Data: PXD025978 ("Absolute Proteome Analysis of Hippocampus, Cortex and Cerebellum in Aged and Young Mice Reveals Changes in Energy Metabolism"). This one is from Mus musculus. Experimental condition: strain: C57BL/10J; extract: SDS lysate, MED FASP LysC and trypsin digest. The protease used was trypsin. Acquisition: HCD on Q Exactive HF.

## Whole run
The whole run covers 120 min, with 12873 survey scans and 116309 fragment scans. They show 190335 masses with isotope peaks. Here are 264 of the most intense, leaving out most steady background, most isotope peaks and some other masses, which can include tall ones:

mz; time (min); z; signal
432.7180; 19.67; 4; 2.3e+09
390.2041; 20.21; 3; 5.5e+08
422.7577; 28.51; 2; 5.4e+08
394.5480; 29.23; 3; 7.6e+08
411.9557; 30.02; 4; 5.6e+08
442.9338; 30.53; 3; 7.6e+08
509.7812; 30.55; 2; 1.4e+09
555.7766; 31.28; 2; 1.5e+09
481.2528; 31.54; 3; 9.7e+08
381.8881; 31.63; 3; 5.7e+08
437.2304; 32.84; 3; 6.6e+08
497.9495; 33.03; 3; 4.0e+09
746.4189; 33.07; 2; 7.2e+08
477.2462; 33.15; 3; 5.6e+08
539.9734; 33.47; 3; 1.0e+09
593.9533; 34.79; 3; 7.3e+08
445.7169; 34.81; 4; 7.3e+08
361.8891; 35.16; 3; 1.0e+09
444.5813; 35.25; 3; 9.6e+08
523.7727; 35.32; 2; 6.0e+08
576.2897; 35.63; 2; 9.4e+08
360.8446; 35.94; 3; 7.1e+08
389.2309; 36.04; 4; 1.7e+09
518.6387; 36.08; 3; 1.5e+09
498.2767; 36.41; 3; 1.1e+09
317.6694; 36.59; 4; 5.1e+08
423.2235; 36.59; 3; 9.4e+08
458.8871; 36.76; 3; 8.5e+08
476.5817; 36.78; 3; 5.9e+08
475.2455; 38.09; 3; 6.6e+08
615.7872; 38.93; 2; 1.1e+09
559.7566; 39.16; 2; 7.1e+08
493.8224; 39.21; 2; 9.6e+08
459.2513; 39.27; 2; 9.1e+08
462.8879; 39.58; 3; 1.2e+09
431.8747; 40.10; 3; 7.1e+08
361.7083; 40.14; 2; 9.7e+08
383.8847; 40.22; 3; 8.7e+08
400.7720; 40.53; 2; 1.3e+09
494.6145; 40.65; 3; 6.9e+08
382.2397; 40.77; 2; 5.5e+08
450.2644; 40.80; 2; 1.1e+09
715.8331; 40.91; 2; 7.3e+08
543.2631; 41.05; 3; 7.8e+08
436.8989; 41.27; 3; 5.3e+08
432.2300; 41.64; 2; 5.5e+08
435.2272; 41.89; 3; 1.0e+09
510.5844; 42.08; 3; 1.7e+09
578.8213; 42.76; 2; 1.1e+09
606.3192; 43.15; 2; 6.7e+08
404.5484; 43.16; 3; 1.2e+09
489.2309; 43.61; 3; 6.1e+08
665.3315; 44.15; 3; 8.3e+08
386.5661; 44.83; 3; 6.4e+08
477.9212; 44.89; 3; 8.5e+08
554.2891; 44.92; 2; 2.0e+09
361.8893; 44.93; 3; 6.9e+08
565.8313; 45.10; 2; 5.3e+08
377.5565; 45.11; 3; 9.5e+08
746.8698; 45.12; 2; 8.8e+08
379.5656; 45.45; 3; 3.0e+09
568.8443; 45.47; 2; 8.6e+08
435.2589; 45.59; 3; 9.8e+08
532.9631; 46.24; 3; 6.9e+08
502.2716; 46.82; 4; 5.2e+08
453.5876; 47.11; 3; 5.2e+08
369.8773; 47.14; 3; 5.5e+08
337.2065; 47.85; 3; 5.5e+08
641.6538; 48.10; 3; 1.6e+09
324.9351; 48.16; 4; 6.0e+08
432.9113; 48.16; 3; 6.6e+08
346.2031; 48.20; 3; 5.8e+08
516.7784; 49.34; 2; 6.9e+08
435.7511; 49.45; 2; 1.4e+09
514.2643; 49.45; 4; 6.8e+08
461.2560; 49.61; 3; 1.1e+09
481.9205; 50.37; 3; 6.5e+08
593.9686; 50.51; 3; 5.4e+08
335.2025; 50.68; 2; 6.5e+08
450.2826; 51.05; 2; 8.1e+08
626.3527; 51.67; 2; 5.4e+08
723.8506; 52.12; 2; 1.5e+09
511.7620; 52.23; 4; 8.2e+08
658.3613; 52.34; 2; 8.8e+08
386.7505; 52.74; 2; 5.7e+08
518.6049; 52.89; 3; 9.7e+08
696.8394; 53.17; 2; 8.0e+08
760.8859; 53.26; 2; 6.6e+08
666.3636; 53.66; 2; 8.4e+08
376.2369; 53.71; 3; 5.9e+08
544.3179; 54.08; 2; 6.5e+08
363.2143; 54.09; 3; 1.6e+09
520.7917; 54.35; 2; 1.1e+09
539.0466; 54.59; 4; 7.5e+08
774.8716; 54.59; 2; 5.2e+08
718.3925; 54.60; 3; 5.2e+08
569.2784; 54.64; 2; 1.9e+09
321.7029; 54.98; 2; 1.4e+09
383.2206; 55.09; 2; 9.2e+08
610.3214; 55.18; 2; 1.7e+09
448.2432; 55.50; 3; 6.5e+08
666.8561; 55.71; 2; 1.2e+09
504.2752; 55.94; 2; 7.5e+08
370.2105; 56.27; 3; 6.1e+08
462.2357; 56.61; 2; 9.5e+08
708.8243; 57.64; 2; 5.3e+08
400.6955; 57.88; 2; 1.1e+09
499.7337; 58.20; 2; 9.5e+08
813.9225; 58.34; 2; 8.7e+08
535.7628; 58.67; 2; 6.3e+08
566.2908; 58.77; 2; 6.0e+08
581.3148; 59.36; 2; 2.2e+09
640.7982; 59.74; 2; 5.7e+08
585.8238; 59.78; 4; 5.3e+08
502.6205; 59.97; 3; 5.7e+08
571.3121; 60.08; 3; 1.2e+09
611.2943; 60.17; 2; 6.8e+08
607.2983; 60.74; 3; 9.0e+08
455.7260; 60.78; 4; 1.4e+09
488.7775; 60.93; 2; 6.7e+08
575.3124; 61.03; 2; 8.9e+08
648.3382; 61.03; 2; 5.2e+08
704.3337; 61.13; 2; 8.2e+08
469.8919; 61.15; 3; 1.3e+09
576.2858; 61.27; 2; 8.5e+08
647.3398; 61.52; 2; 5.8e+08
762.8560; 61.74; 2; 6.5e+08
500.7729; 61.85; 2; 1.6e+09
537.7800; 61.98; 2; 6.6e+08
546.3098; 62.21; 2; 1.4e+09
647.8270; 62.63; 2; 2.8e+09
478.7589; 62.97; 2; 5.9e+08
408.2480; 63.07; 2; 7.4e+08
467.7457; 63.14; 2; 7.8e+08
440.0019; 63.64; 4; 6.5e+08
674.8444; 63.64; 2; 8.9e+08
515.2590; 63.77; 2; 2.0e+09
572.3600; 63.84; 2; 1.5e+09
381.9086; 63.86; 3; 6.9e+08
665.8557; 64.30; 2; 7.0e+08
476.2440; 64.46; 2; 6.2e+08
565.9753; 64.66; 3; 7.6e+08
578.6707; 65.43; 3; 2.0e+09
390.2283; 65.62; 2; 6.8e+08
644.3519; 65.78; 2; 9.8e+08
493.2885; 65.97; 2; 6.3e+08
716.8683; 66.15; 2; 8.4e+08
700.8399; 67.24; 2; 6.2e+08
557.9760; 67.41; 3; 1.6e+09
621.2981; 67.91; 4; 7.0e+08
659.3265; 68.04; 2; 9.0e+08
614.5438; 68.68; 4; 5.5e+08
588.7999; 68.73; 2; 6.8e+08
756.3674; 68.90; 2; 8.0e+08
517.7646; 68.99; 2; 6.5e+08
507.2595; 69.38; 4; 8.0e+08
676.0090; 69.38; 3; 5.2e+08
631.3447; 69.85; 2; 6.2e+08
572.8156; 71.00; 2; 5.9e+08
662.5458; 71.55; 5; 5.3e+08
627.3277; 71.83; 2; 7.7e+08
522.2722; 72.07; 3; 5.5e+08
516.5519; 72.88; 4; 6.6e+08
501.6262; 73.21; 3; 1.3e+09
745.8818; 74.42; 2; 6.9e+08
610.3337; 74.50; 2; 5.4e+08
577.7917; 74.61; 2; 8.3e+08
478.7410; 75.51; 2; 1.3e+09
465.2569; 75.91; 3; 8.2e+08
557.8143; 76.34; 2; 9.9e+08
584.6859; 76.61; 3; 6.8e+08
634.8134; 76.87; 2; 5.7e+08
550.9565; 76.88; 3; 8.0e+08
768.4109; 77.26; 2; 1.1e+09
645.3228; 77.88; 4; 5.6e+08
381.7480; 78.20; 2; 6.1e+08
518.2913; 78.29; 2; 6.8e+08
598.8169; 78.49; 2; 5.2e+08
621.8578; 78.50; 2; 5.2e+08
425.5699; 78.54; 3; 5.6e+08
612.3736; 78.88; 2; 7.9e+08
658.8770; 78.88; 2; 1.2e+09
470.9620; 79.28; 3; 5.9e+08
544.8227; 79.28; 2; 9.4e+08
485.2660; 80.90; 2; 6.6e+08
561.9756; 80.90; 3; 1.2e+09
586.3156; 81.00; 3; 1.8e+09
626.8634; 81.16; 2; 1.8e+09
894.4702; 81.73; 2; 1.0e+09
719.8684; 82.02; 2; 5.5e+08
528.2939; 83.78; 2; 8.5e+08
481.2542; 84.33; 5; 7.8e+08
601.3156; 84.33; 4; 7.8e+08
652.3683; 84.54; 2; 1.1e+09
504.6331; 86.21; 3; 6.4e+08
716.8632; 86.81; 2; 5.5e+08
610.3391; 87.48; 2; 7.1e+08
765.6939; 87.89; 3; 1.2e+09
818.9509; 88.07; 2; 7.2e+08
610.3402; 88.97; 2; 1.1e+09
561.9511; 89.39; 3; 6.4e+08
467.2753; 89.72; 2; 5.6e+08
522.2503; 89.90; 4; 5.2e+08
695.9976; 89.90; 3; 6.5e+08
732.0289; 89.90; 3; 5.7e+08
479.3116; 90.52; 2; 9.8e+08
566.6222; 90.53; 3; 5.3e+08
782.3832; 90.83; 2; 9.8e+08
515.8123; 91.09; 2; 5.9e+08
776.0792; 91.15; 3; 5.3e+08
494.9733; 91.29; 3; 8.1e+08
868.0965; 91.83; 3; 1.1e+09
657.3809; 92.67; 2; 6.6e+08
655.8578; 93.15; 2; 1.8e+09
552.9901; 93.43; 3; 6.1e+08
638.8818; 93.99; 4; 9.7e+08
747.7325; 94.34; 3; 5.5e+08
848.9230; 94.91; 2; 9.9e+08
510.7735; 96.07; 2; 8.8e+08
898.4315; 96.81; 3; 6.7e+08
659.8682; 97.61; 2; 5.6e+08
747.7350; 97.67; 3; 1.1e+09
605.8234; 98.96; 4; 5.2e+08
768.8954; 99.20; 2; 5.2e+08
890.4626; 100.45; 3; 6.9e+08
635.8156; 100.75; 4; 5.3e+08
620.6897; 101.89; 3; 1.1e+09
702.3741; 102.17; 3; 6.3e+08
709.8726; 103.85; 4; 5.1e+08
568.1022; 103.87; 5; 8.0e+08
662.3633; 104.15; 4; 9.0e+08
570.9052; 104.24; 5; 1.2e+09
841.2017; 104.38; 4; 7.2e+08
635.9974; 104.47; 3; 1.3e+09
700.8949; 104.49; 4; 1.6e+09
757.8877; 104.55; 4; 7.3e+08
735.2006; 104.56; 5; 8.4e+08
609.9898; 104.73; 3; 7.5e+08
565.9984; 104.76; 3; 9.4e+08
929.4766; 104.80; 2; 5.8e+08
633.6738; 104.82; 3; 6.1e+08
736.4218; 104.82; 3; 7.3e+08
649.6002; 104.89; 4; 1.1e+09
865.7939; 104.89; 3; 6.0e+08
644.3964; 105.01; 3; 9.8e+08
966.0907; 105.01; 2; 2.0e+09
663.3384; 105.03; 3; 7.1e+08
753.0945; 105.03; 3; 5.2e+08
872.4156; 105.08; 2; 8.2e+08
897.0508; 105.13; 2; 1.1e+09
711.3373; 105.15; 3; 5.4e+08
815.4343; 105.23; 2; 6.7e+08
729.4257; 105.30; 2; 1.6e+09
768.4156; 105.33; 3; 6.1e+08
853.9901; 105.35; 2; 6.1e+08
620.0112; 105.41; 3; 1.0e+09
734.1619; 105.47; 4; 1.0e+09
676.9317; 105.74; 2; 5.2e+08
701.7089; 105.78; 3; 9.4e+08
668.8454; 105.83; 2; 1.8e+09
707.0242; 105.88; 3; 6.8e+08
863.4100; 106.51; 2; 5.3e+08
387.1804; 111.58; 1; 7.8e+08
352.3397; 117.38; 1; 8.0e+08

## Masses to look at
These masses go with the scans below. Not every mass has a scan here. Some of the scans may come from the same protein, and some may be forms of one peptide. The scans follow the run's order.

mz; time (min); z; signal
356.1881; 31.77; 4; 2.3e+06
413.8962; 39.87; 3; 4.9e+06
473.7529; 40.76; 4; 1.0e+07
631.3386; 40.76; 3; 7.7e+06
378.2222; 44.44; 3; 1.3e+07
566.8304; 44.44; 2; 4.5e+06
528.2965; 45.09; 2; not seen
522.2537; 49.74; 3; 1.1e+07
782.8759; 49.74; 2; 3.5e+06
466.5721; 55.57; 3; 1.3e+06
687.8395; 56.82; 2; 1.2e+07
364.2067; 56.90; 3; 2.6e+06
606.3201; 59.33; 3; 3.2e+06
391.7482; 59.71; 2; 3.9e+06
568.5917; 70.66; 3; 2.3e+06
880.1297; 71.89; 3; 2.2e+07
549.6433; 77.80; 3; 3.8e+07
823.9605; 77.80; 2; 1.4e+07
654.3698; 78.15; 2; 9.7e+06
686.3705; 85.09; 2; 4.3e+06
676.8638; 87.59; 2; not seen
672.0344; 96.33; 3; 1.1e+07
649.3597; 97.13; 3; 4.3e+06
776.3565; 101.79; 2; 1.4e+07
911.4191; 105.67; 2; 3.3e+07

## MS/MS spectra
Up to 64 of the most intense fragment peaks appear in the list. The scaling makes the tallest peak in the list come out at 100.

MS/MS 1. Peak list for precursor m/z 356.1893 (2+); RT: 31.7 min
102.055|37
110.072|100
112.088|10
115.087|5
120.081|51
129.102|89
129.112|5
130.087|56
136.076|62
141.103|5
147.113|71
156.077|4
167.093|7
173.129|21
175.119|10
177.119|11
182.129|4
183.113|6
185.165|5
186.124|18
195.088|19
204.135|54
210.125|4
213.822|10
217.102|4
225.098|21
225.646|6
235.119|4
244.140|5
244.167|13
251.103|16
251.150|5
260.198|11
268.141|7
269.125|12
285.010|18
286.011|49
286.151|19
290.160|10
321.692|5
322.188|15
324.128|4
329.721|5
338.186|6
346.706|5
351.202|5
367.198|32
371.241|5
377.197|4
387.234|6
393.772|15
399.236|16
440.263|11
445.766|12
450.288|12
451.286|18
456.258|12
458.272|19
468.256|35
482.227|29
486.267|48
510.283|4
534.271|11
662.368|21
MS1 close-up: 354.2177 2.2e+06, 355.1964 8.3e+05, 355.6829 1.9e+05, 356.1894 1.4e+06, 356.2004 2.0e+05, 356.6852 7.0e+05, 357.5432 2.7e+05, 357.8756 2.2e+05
Proposed peptides: unassigned

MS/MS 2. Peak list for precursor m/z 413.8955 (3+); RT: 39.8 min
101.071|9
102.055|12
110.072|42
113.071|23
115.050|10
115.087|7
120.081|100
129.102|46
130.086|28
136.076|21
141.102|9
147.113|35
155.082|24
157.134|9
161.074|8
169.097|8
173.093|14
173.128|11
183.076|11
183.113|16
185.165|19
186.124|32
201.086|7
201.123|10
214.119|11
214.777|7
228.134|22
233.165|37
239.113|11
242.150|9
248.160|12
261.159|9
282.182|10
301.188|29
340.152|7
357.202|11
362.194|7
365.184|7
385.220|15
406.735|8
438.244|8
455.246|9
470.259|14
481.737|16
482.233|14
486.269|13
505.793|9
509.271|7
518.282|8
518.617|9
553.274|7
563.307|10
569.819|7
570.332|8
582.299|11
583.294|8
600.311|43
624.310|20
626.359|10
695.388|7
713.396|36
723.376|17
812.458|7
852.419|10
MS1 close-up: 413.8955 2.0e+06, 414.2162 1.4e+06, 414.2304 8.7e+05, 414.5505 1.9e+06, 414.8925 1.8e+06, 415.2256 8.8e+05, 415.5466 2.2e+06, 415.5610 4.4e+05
Proposed peptides: {"EALNVINTHTK": "very strong"}
From: Signal recognition particle subunit SRP72 (Srp72, F8VQC1)
Annotation: 102.055: a(1), 110.072: imm(H), 129.102: y(1)-H2O, 130.086: y(1)-NH3, 147.113: y(1), 173.093: a(2), 183.076: b(2)-H2O, 201.086: b(2), 248.160: y(2), 357.202: y(6)^2, 385.220: y(3), 406.735: y(7)^2, 455.246: y(8)-NH3^2, 486.269: y(4), 509.271: b(5)-H2O, 582.299: y(5)-H2O, 600.311: y(5), 695.388: y(6)-H2O, 713.396: y(6), 812.458: y(7)
Likely interfering peptide: FLQEVADHPGK [z=3] - 261.159: b(2), 301.188: y(3), 438.244: y(4), 553.274: y(5), 624.310: y(6), 723.376: y(7), 852.419: y(8)

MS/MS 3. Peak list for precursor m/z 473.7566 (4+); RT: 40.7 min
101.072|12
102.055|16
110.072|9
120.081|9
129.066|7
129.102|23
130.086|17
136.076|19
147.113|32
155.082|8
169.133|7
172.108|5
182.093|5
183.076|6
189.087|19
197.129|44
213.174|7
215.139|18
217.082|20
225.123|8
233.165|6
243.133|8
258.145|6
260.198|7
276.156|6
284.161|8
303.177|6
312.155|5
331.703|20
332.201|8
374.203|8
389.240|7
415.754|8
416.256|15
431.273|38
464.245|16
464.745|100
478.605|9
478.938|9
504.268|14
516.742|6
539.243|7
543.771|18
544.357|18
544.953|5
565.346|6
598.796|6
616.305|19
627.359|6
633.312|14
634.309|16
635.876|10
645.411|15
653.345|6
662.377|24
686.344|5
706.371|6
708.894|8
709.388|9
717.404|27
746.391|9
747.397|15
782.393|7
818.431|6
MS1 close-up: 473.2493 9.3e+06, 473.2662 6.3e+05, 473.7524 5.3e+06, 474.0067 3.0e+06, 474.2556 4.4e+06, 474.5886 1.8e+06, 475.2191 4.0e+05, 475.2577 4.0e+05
Proposed peptides: {"ELSEYVRNQQTIGARK": "strong"}
From: eIF5-mimic protein 2 (Bzw1, Q9CQC6)
Annotation: 101.072: imm(Q), 102.055: a(1), 129.102: y(1)-H2O, 130.086: y(1)-NH3, 136.076: imm(Y), 147.113: y(1), 215.139: a(2), 225.123: b(2)-H2O, 243.133: b(2), 312.155: b(3)-H2O, 431.273: y(4), 478.605: y(12)^3, 478.938: y(12)^3 13C, 544.357: y(5), 627.359: y(11)-NH3^2, 635.876: y(11)^2, 645.411: y(6), 708.894: y(12)-NH3^2, 717.404: y(12)^2

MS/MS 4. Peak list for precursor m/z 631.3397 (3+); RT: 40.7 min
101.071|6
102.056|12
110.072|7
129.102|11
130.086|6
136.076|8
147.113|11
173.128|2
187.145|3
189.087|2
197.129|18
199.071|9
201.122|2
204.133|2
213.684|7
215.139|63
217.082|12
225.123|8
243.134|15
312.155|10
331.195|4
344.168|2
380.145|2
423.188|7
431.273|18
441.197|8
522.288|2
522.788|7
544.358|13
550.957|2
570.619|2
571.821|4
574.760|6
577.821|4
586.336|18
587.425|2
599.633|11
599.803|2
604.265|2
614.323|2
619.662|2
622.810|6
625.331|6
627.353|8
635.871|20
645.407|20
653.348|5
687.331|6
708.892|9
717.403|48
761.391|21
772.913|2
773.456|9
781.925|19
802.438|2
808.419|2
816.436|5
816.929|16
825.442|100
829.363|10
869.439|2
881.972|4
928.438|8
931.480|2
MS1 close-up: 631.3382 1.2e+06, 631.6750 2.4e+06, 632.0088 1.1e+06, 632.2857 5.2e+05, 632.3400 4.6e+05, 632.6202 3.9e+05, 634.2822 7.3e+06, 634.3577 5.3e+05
Same neutral mass as scan 3, at another charge and at about the same time. Shared peaks include that scan's b(2), y(1), y(4), y(5), y(6), y(11)^2 and y(12)^2.
Proposed peptides: {"ELSEYVRNQQTIGARK": "very strong"}
From: eIF5-mimic protein 2 (Bzw1, Q9CQC6)
Annotation: 101.071: imm(Q), 102.056: a(1), 129.102: y(1)-H2O, 130.086: y(1)-NH3, 136.076: imm(Y), 147.113: y(1), 173.128: LS-CO internal, 189.087: SE-CO internal, 199.071: SE-H2O internal, 201.122: LS internal, 215.139: a(2), 217.082: SE internal, 225.123: b(2)-H2O, 243.134: b(2), 312.155: b(3)-H2O, 380.145: SEY internal, 431.273: y(4), 441.197: b(4)-H2O, 544.358: y(5), 577.821: y(10)-NH3^2, 586.336: y(10)^2, 604.265: b(5)-H2O, 625.331: p-H2O^3, 627.353: y(11)-NH3^2, 635.871: y(11)^2, 645.407: y(6), 708.892: y(12)-NH3^2, 717.403: y(12)^2, 772.913: y(13)-H2O^2, 773.456: y(7), 781.925: y(13)^2, 816.436: y(14)-H2O^2, 816.929: y(14)-NH3^2, 825.442: y(14)^2

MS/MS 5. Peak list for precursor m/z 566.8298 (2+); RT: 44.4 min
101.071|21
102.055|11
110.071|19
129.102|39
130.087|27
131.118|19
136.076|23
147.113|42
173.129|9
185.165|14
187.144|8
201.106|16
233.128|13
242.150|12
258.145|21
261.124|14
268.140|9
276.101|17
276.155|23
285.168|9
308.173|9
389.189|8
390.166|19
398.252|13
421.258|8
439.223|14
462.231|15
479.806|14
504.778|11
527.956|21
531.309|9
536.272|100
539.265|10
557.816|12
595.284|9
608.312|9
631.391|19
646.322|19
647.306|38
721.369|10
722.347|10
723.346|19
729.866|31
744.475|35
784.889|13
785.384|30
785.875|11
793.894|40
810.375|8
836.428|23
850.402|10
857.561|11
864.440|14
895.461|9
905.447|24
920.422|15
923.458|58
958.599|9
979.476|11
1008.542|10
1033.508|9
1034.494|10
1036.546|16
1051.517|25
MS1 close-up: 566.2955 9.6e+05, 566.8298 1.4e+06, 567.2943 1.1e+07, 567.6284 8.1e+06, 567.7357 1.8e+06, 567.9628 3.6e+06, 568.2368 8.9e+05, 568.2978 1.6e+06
Proposed peptides: {"ACTILLRGASK": "very strong"}
From: T-complex protein 1 subunit gamma (Cct3, P80318)
Annotation: 129.102: y(1)-H2O, 130.087: y(1)-NH3, 147.113: y(1), 276.101: b(3), 389.189: b(4), 479.806: y(9)^2, 531.309: y(10)^2, 557.816: p-H2O^2, 631.391: y(6), 744.475: y(7), 857.561: y(8), 958.599: y(9)

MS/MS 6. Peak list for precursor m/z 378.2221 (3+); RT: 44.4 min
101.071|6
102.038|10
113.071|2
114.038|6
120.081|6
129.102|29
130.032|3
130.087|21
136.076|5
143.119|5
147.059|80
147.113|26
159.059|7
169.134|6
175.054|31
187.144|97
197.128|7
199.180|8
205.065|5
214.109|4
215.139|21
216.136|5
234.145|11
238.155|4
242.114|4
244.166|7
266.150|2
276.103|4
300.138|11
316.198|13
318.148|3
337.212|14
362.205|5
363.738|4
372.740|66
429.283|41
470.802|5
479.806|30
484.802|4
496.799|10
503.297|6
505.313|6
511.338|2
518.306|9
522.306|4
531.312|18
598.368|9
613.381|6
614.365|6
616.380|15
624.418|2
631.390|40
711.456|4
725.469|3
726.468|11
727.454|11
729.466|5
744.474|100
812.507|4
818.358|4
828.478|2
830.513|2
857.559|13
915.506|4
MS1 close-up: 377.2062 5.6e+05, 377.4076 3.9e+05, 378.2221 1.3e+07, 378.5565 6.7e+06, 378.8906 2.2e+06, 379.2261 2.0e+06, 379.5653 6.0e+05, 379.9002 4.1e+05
The same neutral mass as scan 5, at another charge and at about the same time. The peaks in common include that scan's b(3), y(1), y(6), y(7), y(8), y(9)^2 and y(10)^2.
Proposed peptides: {"ACTILLRGASK": "very strong"}
From: T-complex protein 1 subunit gamma (Cct3, P80318)
Annotation: 129.102: y(1)-H2O, 130.087: y(1)-NH3, 147.059: a(2), 147.113: y(1), 175.054: b(2), 187.144: TI-CO internal, 197.128: TI-H2O internal, 205.065: CT internal, 215.139: TI internal, 216.136: y(2)-H2O, 234.145: y(2), 276.103: b(3), 300.138: CTI-H2O internal, 316.198: y(6)^2, 318.148: CTI internal, 362.205: y(4), 363.738: y(7)-H2O^2, 372.740: y(7)^2, 429.283: y(8)^2, 470.802: y(9)-H2O^2, 479.806: y(9)^2, 518.306: y(5), 522.306: y(10)-H2O^2, 531.312: y(10)^2, 613.381: y(6)-H2O, 614.365: y(6)-NH3, 631.390: y(6), 726.468: y(7)-H2O, 727.454: y(7)-NH3, 744.474: y(7), 828.478: b(8), 857.559: y(8)

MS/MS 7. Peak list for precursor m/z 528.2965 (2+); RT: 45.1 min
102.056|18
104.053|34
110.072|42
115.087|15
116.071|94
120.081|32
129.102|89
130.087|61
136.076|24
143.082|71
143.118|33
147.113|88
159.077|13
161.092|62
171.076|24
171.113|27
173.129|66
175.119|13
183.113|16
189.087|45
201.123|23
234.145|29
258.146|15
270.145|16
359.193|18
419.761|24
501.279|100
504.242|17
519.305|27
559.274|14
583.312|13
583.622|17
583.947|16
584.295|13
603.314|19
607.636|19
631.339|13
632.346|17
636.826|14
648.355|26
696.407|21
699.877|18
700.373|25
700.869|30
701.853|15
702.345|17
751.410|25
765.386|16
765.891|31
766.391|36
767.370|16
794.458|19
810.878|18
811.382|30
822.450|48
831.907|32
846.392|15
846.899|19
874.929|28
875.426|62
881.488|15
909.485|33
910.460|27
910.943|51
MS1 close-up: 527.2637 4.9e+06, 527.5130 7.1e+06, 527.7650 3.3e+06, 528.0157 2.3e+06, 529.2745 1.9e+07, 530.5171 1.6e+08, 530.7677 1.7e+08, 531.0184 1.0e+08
Proposed peptides: none found

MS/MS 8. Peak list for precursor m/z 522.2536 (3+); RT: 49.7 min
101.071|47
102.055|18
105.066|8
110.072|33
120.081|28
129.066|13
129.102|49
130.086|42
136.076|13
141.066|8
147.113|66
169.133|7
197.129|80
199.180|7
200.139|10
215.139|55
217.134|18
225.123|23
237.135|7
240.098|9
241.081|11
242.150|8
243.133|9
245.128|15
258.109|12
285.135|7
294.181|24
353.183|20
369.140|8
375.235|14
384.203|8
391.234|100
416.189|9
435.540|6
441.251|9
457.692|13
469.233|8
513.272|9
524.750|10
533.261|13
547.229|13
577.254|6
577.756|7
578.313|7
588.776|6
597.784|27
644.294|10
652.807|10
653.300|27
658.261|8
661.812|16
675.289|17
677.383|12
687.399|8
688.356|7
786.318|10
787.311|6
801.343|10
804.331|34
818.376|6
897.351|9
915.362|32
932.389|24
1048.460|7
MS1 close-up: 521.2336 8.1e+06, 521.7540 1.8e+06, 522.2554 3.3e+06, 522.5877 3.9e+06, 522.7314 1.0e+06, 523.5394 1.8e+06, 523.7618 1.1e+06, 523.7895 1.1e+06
Proposed peptides: {"ELQEQMSRGDPFK": "very strong"}
From: eIF5-mimic protein 2 (Bzw1, Q9CQC6)
Annotation: 101.071: imm(Q), 102.055: a(1), 120.081: imm(F), 129.102: y(1)-H2O, 130.086: y(1)-NH3, 147.113: y(1), 215.139: a(2), 217.134: PF-CO internal, 225.123: b(2)-H2O, 240.098: QE-H2O internal, 242.150: LQ internal, 243.133: b(2), 245.128: PF internal, 258.109: QE internal, 294.181: y(2), 353.183: b(3)-H2O, 391.234: y(3), 416.189: SRGD internal, 469.233: y(8)^2, 524.750: y(9)-NH3^2, 533.261: y(9)^2, 588.776: y(10)-H2O^2, 597.784: y(10)^2, 652.807: y(11)-H2O^2, 653.300: y(11)-NH3^2, 661.812: y(11)^2

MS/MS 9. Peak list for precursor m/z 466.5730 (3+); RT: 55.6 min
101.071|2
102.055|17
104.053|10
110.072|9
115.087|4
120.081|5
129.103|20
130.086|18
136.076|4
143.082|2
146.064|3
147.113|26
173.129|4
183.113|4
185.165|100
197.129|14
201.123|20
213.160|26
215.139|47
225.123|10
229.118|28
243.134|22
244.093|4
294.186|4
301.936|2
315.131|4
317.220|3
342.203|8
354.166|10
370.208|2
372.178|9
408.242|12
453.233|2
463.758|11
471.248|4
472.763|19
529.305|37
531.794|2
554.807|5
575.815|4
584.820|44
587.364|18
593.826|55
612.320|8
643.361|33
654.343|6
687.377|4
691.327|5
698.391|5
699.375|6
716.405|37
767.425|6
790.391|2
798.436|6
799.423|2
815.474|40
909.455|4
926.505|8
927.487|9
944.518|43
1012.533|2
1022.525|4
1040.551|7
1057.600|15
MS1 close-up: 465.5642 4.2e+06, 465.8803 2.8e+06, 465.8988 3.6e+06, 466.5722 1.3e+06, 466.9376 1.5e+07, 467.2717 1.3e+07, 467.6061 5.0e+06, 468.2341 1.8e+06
Proposed peptides: {"ENDLQVTSLNHK": "weak"}
From: Dynein axonemal heavy chain 8 (Dnah8, Q91XQ0), if the peptide is right
Annotation: 101.071: imm(Q), 102.055: a(1), 110.072: imm(H), 129.103: y(1)-H2O, 130.086: y(1)-NH3, 147.113: y(1), 244.093: b(2), 463.758: y(8)^2, 699.375: y(6), 798.436: y(7), 926.505: y(8)
Likely interfering peptide: IVELEVENRGLK [z=3] - 213.160: b(2), 317.220: y(3), 342.203: b(3), 587.364: y(5), 716.405: y(6), 815.474: y(7), 944.518: y(8), 1057.600: y(9)

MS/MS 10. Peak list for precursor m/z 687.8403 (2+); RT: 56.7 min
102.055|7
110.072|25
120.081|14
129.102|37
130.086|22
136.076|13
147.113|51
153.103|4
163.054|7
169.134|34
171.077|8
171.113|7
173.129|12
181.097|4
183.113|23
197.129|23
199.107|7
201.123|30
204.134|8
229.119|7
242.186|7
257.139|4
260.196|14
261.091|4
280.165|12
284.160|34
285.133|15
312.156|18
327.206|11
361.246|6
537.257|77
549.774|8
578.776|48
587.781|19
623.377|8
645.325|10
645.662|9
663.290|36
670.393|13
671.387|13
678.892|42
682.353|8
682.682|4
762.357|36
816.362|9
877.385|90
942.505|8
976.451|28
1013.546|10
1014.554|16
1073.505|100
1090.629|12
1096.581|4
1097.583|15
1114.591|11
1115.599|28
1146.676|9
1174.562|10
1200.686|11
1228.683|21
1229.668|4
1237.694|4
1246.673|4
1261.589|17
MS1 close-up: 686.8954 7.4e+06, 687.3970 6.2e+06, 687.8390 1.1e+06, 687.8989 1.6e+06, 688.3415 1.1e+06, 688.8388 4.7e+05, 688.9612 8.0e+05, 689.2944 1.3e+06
Proposed peptides: {"ISTPVDVNNREM": "very strong"}
From: T-complex protein 1 subunit gamma (Cct3, P80318)
Annotation: 102.055: imm(E), 169.134: PV-CO internal, 171.113: TP-CO internal, 173.129: a(2), 181.097: TP-H2O internal, 183.113: b(2)-H2O, 197.129: PV internal, 199.107: TP internal, 201.123: b(2), 261.091: y(2)-H2O, 284.160: b(3)-H2O, 312.156: PVD internal, 537.257: y(9)^2, 578.776: y(10)-H2O^2, 587.781: y(10)^2, 663.290: y(5), 762.357: y(6), 877.385: y(7), 976.451: y(8), 1073.505: y(9), 1096.581: b(10), 1174.562: y(10), 1261.589: y(11)

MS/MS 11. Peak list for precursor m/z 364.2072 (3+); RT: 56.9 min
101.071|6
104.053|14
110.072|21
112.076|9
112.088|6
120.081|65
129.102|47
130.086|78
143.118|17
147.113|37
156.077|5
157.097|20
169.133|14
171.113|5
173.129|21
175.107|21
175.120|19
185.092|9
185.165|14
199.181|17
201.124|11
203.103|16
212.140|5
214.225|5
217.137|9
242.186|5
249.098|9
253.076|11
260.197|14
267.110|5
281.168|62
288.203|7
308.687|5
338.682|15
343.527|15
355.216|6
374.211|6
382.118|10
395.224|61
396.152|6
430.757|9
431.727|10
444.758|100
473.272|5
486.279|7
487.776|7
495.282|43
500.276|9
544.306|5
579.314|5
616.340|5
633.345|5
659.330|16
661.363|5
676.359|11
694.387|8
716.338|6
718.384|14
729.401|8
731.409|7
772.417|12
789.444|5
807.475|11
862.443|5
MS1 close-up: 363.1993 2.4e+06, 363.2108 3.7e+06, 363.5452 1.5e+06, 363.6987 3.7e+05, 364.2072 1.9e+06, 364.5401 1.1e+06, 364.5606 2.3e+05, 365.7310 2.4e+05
Proposed peptides: {"TTVLDVMRR": "very strong"}
From: Tubulin gamma-1 chain (Tubg1, P83887) (or a close relative)
Annotation: 104.053: imm(M), 112.088: imm(R-NH3), 175.107: a(2), 175.120: y(1), 185.092: b(2)-H2O, 203.103: b(2), 281.168: y(4)^2, 338.682: y(5)^2, 395.224: y(6)^2, 444.758: y(7)^2, 486.279: y(8)-H2O^2, 495.282: y(8)^2, 544.306: y(4)-NH3, 659.330: y(5)-NH3, 676.359: y(5), 772.417: y(6)-NH3, 789.444: y(6)

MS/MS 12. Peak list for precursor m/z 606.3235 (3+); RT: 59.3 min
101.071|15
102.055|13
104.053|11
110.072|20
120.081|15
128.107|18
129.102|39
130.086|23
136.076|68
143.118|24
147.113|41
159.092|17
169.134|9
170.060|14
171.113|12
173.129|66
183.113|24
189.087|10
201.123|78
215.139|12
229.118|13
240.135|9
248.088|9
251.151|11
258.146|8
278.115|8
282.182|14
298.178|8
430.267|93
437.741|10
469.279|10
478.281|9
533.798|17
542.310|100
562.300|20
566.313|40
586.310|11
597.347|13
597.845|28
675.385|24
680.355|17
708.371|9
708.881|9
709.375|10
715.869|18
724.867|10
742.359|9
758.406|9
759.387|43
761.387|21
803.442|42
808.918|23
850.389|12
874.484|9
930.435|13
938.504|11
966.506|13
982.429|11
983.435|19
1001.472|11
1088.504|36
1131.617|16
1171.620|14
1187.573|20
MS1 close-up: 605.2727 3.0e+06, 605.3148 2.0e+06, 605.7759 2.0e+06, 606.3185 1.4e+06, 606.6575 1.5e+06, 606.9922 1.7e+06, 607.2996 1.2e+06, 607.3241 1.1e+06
Proposed peptides: {"VTVSATSPLMREDPSVK": "strong"}
From: Zinc finger RNA binding protein 2 (Zfr2, E9Q5M4)
Annotation: 102.055: imm(E), 104.053: imm(M), 129.102: y(1)-H2O, 130.086: y(1)-NH3, 147.113: y(1), 173.129: a(2), 183.113: b(2)-H2O, 201.123: b(2), 240.135: VSA-H2O internal, 258.146: VSA internal, 282.182: b(3)-H2O, 298.178: SPL internal, 430.267: y(4), 586.310: y(10)^2, 680.355: y(12)^2, 715.869: y(13)^2, 742.359: PLMRED internal, 759.387: y(14)^2, 808.918: y(15)^2, 1171.620: y(10)

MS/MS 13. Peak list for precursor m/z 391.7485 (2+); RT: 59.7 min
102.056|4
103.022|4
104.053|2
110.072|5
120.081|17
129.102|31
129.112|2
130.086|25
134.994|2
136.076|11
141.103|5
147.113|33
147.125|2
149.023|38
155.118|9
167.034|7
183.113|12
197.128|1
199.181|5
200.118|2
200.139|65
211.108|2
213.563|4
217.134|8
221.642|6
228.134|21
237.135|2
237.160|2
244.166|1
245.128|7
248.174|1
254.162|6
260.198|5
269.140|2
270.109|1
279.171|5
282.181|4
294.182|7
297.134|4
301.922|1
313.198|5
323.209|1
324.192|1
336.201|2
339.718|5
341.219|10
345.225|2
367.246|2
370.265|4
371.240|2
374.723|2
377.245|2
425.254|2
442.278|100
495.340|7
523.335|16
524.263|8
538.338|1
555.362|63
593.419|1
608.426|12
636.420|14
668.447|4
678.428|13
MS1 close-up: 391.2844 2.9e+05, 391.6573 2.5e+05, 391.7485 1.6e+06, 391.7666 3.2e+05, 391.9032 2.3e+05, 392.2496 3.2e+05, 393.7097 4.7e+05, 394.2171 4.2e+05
Proposed peptides: {"NILAPVR": "weak"}
From: Ras-related protein Rab-34 (Rab34, Q64008), if the peptide is right
Annotation: 129.112: imm(R), 197.128: PV internal, 200.139: a(2), 211.108: b(2)-NH3, 221.642: y(4)^2, 228.134: b(2), 282.181: LAP internal, 323.209: b(3)-H2O, 324.192: b(3)-NH3, 341.219: b(3), 371.240: y(3), 425.254: y(4)-NH3, 442.278: y(4), 538.338: y(5)-NH3, 555.362: y(5), 668.447: y(6)

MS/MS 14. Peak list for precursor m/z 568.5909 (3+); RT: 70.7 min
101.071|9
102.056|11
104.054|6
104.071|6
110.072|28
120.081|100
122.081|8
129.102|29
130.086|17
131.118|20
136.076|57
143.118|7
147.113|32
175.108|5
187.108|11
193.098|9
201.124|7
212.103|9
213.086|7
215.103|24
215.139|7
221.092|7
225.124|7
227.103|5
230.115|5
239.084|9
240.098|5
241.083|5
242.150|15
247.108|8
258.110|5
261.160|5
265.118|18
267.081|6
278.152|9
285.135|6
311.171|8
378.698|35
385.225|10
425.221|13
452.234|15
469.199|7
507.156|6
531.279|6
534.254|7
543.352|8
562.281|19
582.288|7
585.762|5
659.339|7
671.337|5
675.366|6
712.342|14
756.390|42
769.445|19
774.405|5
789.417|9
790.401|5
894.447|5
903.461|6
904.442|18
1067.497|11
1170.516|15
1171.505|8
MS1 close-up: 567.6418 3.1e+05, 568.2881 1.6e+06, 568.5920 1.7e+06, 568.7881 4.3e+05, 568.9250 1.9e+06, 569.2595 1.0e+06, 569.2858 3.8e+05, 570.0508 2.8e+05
Proposed peptides: {"IQEYCYDNIHFMK": "very strong"}
From: eIF5-mimic protein 2 (Bzw1, Q9CQC6)
Annotation: 101.071: imm(Q), 102.056: imm(E), 104.054: imm(M), 110.072: imm(H), 120.081: imm(F), 129.102: y(1)-H2O, 130.086: y(1)-NH3, 136.076: imm(Y), 147.113: y(1), 225.124: b(2)-NH3, 230.115: QE-CO internal, 239.084: YC-CO internal, 240.098: QE-H2O internal, 242.150: b(2), 258.110: QE internal, 267.081: YC internal, 278.152: y(2), 285.135: HF internal, 425.221: y(3), 534.254: b(4), 562.281: y(4), 585.762: y(9)^2, 675.366: y(5), 789.417: y(6), 904.442: y(7), 1067.497: y(8), 1170.516: y(9)

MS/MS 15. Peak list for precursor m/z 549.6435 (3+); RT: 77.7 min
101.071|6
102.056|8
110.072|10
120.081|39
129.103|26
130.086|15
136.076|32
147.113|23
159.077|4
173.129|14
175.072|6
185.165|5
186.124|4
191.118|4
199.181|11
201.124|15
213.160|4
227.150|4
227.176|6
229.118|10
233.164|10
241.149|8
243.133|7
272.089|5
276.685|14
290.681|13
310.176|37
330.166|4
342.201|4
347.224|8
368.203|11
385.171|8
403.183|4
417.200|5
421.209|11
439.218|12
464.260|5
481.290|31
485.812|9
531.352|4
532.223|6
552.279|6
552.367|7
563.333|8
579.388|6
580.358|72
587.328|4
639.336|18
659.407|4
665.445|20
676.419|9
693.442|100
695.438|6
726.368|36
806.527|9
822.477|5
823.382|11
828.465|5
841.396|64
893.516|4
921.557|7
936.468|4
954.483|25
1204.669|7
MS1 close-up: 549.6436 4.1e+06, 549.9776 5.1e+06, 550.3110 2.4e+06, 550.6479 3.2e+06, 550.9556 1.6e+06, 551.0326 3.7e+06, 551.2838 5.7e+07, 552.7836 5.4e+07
Proposed peptides: {"NPRIVLLDSSLEYK": "very strong"}
From: T-complex protein 1 subunit gamma (Cct3, P80318)
Annotation: 102.056: imm(E), 129.103: y(1)-H2O, 130.086: y(1)-NH3, 136.076: imm(Y), 147.113: y(1), 173.129: SL-CO internal, 175.072: SS internal, 185.165: IV-CO internal, 199.181: LL-CO internal, 201.124: SL internal, 213.160: IV internal, 227.176: LL internal, 229.118: LD internal, 241.149: b(4)^2, 243.133: LE internal, 290.681: b(5)^2, 310.176: y(2), 330.166: SLE internal, 342.201: LLD internal, 347.224: b(6)^2, 368.203: b(3), 403.183: LDSS internal, 417.200: SSLE internal, 421.209: y(3)-H2O, 439.218: y(3), 464.260: b(4)-NH3, 481.290: b(4), 552.367: a(5), 563.333: b(5)-NH3, 580.358: b(5), 639.336: y(5), 665.445: a(6), 676.419: b(6)-NH3, 693.442: b(6), 726.368: y(6), 806.527: b(7), 823.382: y(7)-H2O, 841.396: y(7), 921.557: b(8), 936.468: y(8)-H2O, 954.483: y(8)

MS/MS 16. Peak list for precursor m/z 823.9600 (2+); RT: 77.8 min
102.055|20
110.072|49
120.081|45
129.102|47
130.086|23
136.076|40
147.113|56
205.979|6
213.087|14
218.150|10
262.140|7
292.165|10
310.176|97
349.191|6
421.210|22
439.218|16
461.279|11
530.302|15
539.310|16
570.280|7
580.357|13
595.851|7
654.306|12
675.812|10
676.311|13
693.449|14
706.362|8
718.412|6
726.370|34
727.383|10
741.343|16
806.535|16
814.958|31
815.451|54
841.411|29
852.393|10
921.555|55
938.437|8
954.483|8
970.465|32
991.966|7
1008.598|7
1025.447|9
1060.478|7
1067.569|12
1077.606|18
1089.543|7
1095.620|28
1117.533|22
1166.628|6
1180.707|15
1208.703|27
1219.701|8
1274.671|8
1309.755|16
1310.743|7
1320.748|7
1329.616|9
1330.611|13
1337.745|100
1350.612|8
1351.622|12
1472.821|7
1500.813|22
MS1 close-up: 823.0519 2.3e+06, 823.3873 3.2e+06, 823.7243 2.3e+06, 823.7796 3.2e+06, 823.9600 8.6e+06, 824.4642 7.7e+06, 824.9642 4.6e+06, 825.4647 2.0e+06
Same neutral mass as scan 15, at another charge and at about the same time. Recurring here: that scan's b(6), b(7), b(8), y(1), y(2), y(3), y(6) and y(8).
Proposed peptides: {"NPRIVLLDSSLEYK": "very strong"}
From: T-complex protein 1 subunit gamma (Cct3, P80318)
Annotation: 102.055: imm(E), 129.102: y(1)-H2O, 130.086: y(1)-NH3, 136.076: imm(Y), 147.113: y(1), 292.165: y(2)-H2O, 310.176: y(2), 421.210: y(3)-H2O, 439.218: y(3), 461.279: b(8)^2, 539.310: b(10)-H2O^2, 580.357: b(5), 595.851: b(11)-H2O^2, 693.449: b(6), 718.412: y(12)^2, 726.370: y(6), 806.535: b(7), 814.958: p-H2O^2, 815.451: p-NH3^2, 921.555: b(8), 954.483: y(8), 1008.598: b(9), 1067.569: y(9), 1077.606: b(10)-H2O, 1095.620: b(10), 1166.628: y(10), 1180.707: a(11), 1208.703: b(11), 1309.755: a(12), 1337.745: b(12), 1472.821: a(13), 1500.813: b(13)

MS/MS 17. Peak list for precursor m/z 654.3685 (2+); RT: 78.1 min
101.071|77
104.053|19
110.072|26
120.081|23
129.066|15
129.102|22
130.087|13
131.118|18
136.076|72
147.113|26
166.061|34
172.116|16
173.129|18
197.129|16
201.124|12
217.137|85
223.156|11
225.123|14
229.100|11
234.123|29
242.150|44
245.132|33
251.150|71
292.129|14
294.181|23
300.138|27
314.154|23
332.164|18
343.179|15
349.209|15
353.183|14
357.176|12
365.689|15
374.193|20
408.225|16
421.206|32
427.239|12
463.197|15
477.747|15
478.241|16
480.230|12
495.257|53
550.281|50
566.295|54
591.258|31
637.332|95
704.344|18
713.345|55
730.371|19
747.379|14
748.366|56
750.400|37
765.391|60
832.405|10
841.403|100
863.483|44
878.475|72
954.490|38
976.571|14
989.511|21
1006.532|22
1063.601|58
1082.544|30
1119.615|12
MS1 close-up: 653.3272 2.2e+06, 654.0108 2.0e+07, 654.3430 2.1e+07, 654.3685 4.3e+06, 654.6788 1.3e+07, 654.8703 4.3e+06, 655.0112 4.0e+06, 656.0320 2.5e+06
Proposed peptides: {"MLSIINSSITTK": "very strong"}
From: T-complex protein 1 subunit gamma (Cct3, P80318)
Annotation: 104.053: imm(M), 129.102: y(1)-H2O, 130.087: y(1)-NH3, 147.113: y(1), 217.137: a(2), 245.132: b(2), 314.154: b(3)-H2O, 332.164: b(3), 349.209: y(3), 427.239: b(4)-H2O, 750.400: y(7), 863.483: y(8), 976.571: y(9), 1063.601: y(10)

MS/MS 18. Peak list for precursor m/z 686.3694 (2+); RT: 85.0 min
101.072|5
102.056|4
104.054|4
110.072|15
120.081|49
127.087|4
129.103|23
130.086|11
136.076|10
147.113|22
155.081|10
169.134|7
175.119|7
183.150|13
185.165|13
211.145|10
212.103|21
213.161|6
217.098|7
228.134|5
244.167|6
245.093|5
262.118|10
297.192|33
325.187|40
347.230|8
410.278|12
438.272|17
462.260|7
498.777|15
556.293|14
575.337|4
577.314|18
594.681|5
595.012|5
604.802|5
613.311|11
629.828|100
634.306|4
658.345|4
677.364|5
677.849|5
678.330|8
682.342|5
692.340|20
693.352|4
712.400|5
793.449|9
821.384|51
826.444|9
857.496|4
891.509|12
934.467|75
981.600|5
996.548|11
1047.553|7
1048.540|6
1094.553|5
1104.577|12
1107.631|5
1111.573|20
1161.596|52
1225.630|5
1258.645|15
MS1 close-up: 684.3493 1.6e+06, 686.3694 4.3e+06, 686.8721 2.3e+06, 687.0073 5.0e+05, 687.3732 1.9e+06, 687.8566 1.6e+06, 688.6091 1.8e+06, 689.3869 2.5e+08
Proposed peptides: {"IPGGIIEDSCVLR": "very strong"}
From: T-complex protein 1 subunit gamma (Cct3, P80318)
Annotation: 102.056: imm(E), 127.087: PG-CO internal, 155.081: PG internal, 175.119: y(1), 183.150: a(2), 185.165: VL-CO internal, 211.145: b(2), 212.103: PGG internal, 213.161: VL internal, 228.134: GGI internal, 297.192: a(4), 325.187: b(4), 410.278: a(5), 438.272: b(5), 577.314: y(5), 629.828: y(12)^2, 677.364: p-H2O^2, 692.340: y(6), 821.384: y(7), 934.467: y(8), 1047.553: y(9), 1104.577: y(10), 1161.596: y(11), 1258.645: y(12)

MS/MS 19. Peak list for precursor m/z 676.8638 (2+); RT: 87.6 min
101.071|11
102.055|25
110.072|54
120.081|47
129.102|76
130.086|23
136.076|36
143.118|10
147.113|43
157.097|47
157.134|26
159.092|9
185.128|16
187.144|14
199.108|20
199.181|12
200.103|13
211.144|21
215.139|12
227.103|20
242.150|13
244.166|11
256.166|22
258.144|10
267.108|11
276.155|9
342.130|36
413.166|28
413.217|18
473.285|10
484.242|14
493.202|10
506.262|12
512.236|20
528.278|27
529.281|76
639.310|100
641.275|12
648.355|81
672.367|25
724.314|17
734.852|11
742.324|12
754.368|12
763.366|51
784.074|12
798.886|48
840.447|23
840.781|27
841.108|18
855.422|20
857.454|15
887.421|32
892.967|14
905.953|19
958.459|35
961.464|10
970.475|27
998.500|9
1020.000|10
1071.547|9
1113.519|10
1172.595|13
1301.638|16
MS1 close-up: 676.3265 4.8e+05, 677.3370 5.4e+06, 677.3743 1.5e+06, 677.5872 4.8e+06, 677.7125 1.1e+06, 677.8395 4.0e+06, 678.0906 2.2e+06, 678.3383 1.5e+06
Proposed peptides: {"IQIYLTDPDFK": "weak"}
From: E3 ubiquitin-protein ligase TTC3 (Ttc3, O88196), if the peptide is right
Annotation: 101.071: imm(Q), 120.081: imm(F), 129.102: y(1)-H2O, 130.086: y(1)-NH3, 136.076: imm(Y), 147.113: y(1), 242.150: b(2), 506.262: y(4), 998.500: y(8)

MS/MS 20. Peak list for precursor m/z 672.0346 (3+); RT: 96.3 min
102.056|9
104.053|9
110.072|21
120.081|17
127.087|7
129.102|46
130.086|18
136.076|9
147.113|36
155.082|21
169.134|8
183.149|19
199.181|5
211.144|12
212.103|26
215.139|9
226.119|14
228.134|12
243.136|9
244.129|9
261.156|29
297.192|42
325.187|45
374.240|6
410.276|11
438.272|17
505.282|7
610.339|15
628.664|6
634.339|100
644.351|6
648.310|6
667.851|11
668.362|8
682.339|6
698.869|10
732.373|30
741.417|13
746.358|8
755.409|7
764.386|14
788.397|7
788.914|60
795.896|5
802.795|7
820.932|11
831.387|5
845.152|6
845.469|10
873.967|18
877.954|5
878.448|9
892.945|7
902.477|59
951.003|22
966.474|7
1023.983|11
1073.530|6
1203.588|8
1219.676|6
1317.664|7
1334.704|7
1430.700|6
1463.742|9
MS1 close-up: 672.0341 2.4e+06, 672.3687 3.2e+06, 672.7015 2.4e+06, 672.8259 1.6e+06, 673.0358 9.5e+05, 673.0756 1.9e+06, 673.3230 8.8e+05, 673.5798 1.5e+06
Against scan 18, this peptide measures about 642.36 Da heavier. Recurring here: scan 18's b(2), b(4) and b(5). Shifted by that mass, divided by the ion's charge: scan 18's y(5) to 1219.676 (y(11) here), y(6) to 1334.704 (y(12) here), y(7) to 1463.742 (y(13) here), y(12)^2 to 951.003 (y(18)^2 here).
Proposed peptides: {"IPGGIIEDSCVLRGVMINK": "very strong"}
From: T-complex protein 1 subunit gamma (Cct3, P80318)
Annotation: 102.056: imm(E), 104.053: imm(M), 127.087: PG-CO internal, 129.102: y(1)-H2O, 130.086: y(1)-NH3, 147.113: y(1), 155.082: PG internal, 183.149: a(2), 211.144: b(2), 212.103: PGG internal, 215.139: IE-CO internal, 228.134: IN internal, 243.136: IE internal, 244.129: y(2)-NH3, 261.156: y(2), 297.192: a(4), 325.187: b(4), 374.240: y(3), 410.276: a(5), 438.272: b(5), 505.282: y(4), 610.339: y(11)^2, 634.339: y(18)^3, 644.351: y(6)-NH3, 667.851: y(12)^2, 668.362: b(13)-H2O^2, 732.373: y(13)^2, 755.409: b(15)^2, 788.914: y(14)^2, 820.932: b(16)^2, 873.967: y(16)^2, 902.477: y(17)^2, 951.003: y(18)^2, 1219.676: y(11), 1317.664: y(12)-NH3, 1334.704: y(12), 1463.742: y(13)

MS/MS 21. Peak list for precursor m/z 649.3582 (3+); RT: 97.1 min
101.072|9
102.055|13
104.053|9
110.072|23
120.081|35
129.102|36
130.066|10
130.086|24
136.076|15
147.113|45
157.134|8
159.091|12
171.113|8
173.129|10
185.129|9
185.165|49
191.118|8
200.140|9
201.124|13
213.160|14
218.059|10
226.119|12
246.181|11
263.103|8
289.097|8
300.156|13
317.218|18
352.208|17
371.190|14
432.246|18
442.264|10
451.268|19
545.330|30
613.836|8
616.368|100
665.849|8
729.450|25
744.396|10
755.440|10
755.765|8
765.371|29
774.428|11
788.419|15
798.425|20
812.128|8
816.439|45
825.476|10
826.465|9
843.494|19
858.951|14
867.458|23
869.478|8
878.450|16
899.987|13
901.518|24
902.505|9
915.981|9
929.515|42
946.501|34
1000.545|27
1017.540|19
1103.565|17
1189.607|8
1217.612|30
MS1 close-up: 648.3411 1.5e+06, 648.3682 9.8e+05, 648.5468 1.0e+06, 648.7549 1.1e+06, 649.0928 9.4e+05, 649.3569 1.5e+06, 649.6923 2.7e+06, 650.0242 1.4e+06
Proposed peptides: {"VISRWSSLACNIALDAVK": "very strong"}
From: T-complex protein 1 subunit gamma (Cct3, P80318)
Annotation: 129.102: y(1)-H2O, 130.086: y(1)-NH3, 147.113: y(1), 157.134: LA-CO internal, 159.091: imm(W), 171.113: AV internal, 173.129: IS-CO internal, 185.129: LA internal, 185.165: a(2), 201.124: IS internal, 213.160: b(2), 218.059: CN internal, 246.181: y(2), 289.097: ACN internal, 300.156: ALD internal, 317.218: y(3), 371.190: ALDA internal, 432.246: y(4), 545.330: y(5), 616.368: y(6), 665.849: b(12)^2, 729.450: y(7), 798.425: b(7)-H2O, 816.439: b(7), 825.476: y(8)-H2O, 826.465: y(8)-NH3, 843.494: y(8), 858.951: y(16)-NH3^2, 867.458: y(16)^2, 929.515: b(8), 946.501: y(9), 1017.540: y(10), 1103.565: b(10), 1189.607: a(11), 1217.612: b(11)

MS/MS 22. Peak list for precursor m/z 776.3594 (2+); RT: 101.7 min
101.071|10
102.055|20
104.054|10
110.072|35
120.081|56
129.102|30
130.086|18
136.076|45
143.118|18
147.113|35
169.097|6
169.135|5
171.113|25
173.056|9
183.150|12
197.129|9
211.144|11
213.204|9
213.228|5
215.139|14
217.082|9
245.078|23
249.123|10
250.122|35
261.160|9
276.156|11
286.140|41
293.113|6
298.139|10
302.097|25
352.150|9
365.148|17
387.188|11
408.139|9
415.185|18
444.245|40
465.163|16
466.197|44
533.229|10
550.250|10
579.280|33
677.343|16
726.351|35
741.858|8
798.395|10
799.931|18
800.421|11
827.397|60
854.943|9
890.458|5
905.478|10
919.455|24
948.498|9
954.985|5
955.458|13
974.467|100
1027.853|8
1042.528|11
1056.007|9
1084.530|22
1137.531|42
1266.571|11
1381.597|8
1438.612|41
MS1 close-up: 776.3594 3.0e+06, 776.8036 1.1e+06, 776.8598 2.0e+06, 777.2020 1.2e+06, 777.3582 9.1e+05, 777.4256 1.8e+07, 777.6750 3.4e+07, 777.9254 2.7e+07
Proposed peptides: {"IGDEYFTFITDCK": "very strong"}
From: T-complex protein 1 subunit gamma (Cct3, P80318)
Annotation: 102.055: imm(E), 120.081: imm(F), 129.102: y(1)-H2O, 130.086: y(1)-NH3, 136.076: imm(Y), 143.118: a(2), 147.113: y(1), 171.113: b(2), 173.056: GD internal, 197.129: IT-H2O internal, 215.139: IT internal, 217.082: TD internal, 245.078: DE internal, 249.123: FT internal, 250.122: y(2), 261.160: FI internal, 286.140: b(3), 293.113: EY internal, 302.097: GDE internal, 365.148: y(3), 387.188: a(4), 408.139: DEY internal, 415.185: b(4), 465.163: GDEY internal, 466.197: y(4), 579.280: y(5), 726.351: y(6), 827.397: y(7), 974.467: y(8), 1137.531: y(9), 1266.571: y(10), 1381.597: y(11), 1438.612: y(12)

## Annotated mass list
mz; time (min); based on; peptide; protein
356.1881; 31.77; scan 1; unknown; -
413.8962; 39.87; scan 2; EALNVINTHTK; Srp72
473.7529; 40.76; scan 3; ELSEYVRNQQTIGARK; Bzw1
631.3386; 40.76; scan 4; ELSEYVRNQQTIGARK; Bzw1
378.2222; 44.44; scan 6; ACTILLRGASK; Cct3
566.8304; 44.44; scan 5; ACTILLRGASK; Cct3
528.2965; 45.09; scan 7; unknown; -
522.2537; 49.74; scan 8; ELQEQMSRGDPFK; Bzw1
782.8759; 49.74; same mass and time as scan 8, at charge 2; ELQEQMSRGDPFK; Bzw1
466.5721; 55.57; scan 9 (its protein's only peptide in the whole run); ENDLQVTSLNHK (only a guess); Dnah8, if the peptide is right (rests on one peptide)
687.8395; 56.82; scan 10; ISTPVDVNNREM; Cct3
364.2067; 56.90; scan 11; TTVLDVMRR; Tubg1 (or a close relative)
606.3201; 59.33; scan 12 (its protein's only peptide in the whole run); VTVSATSPLMREDPSVK; Zfr2 (rests on one peptide)
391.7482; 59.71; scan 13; NILAPVR (only a guess); Rab34, if the peptide is right
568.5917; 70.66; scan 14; IQEYCYDNIHFMK; Bzw1
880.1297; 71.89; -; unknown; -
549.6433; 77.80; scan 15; NPRIVLLDSSLEYK; Cct3
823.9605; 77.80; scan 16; NPRIVLLDSSLEYK; Cct3
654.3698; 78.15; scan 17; MLSIINSSITTK; Cct3
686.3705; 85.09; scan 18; IPGGIIEDSCVLR; Cct3
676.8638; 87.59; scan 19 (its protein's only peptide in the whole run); IQIYLTDPDFK (uncertain); Ttc3, if the peptide is right (rests on one peptide)
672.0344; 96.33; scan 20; IPGGIIEDSCVLRGVMINK; Cct3
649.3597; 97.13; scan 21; VISRWSSLACNIALDAVK; Cct3
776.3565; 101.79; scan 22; IGDEYFTFITDCK; Cct3
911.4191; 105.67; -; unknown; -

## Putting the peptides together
- Scans 3, 4, 8 and 14: 3 peptides of eIF5-mimic protein 2 (Bzw1, Q9CQC6). These scans cover residues 240-255, 260-272 and 345-357 of its 419 residues.
- Scans 5, 6, 10, 15, 16, 17, 18, 20, 21 and 22: 8 peptides of T-complex protein 1 subunit gamma (Cct3, P80318). These scans cover residues 140-181, 204-222, 235-248, 355-367 and 371-381 of its 545 residues.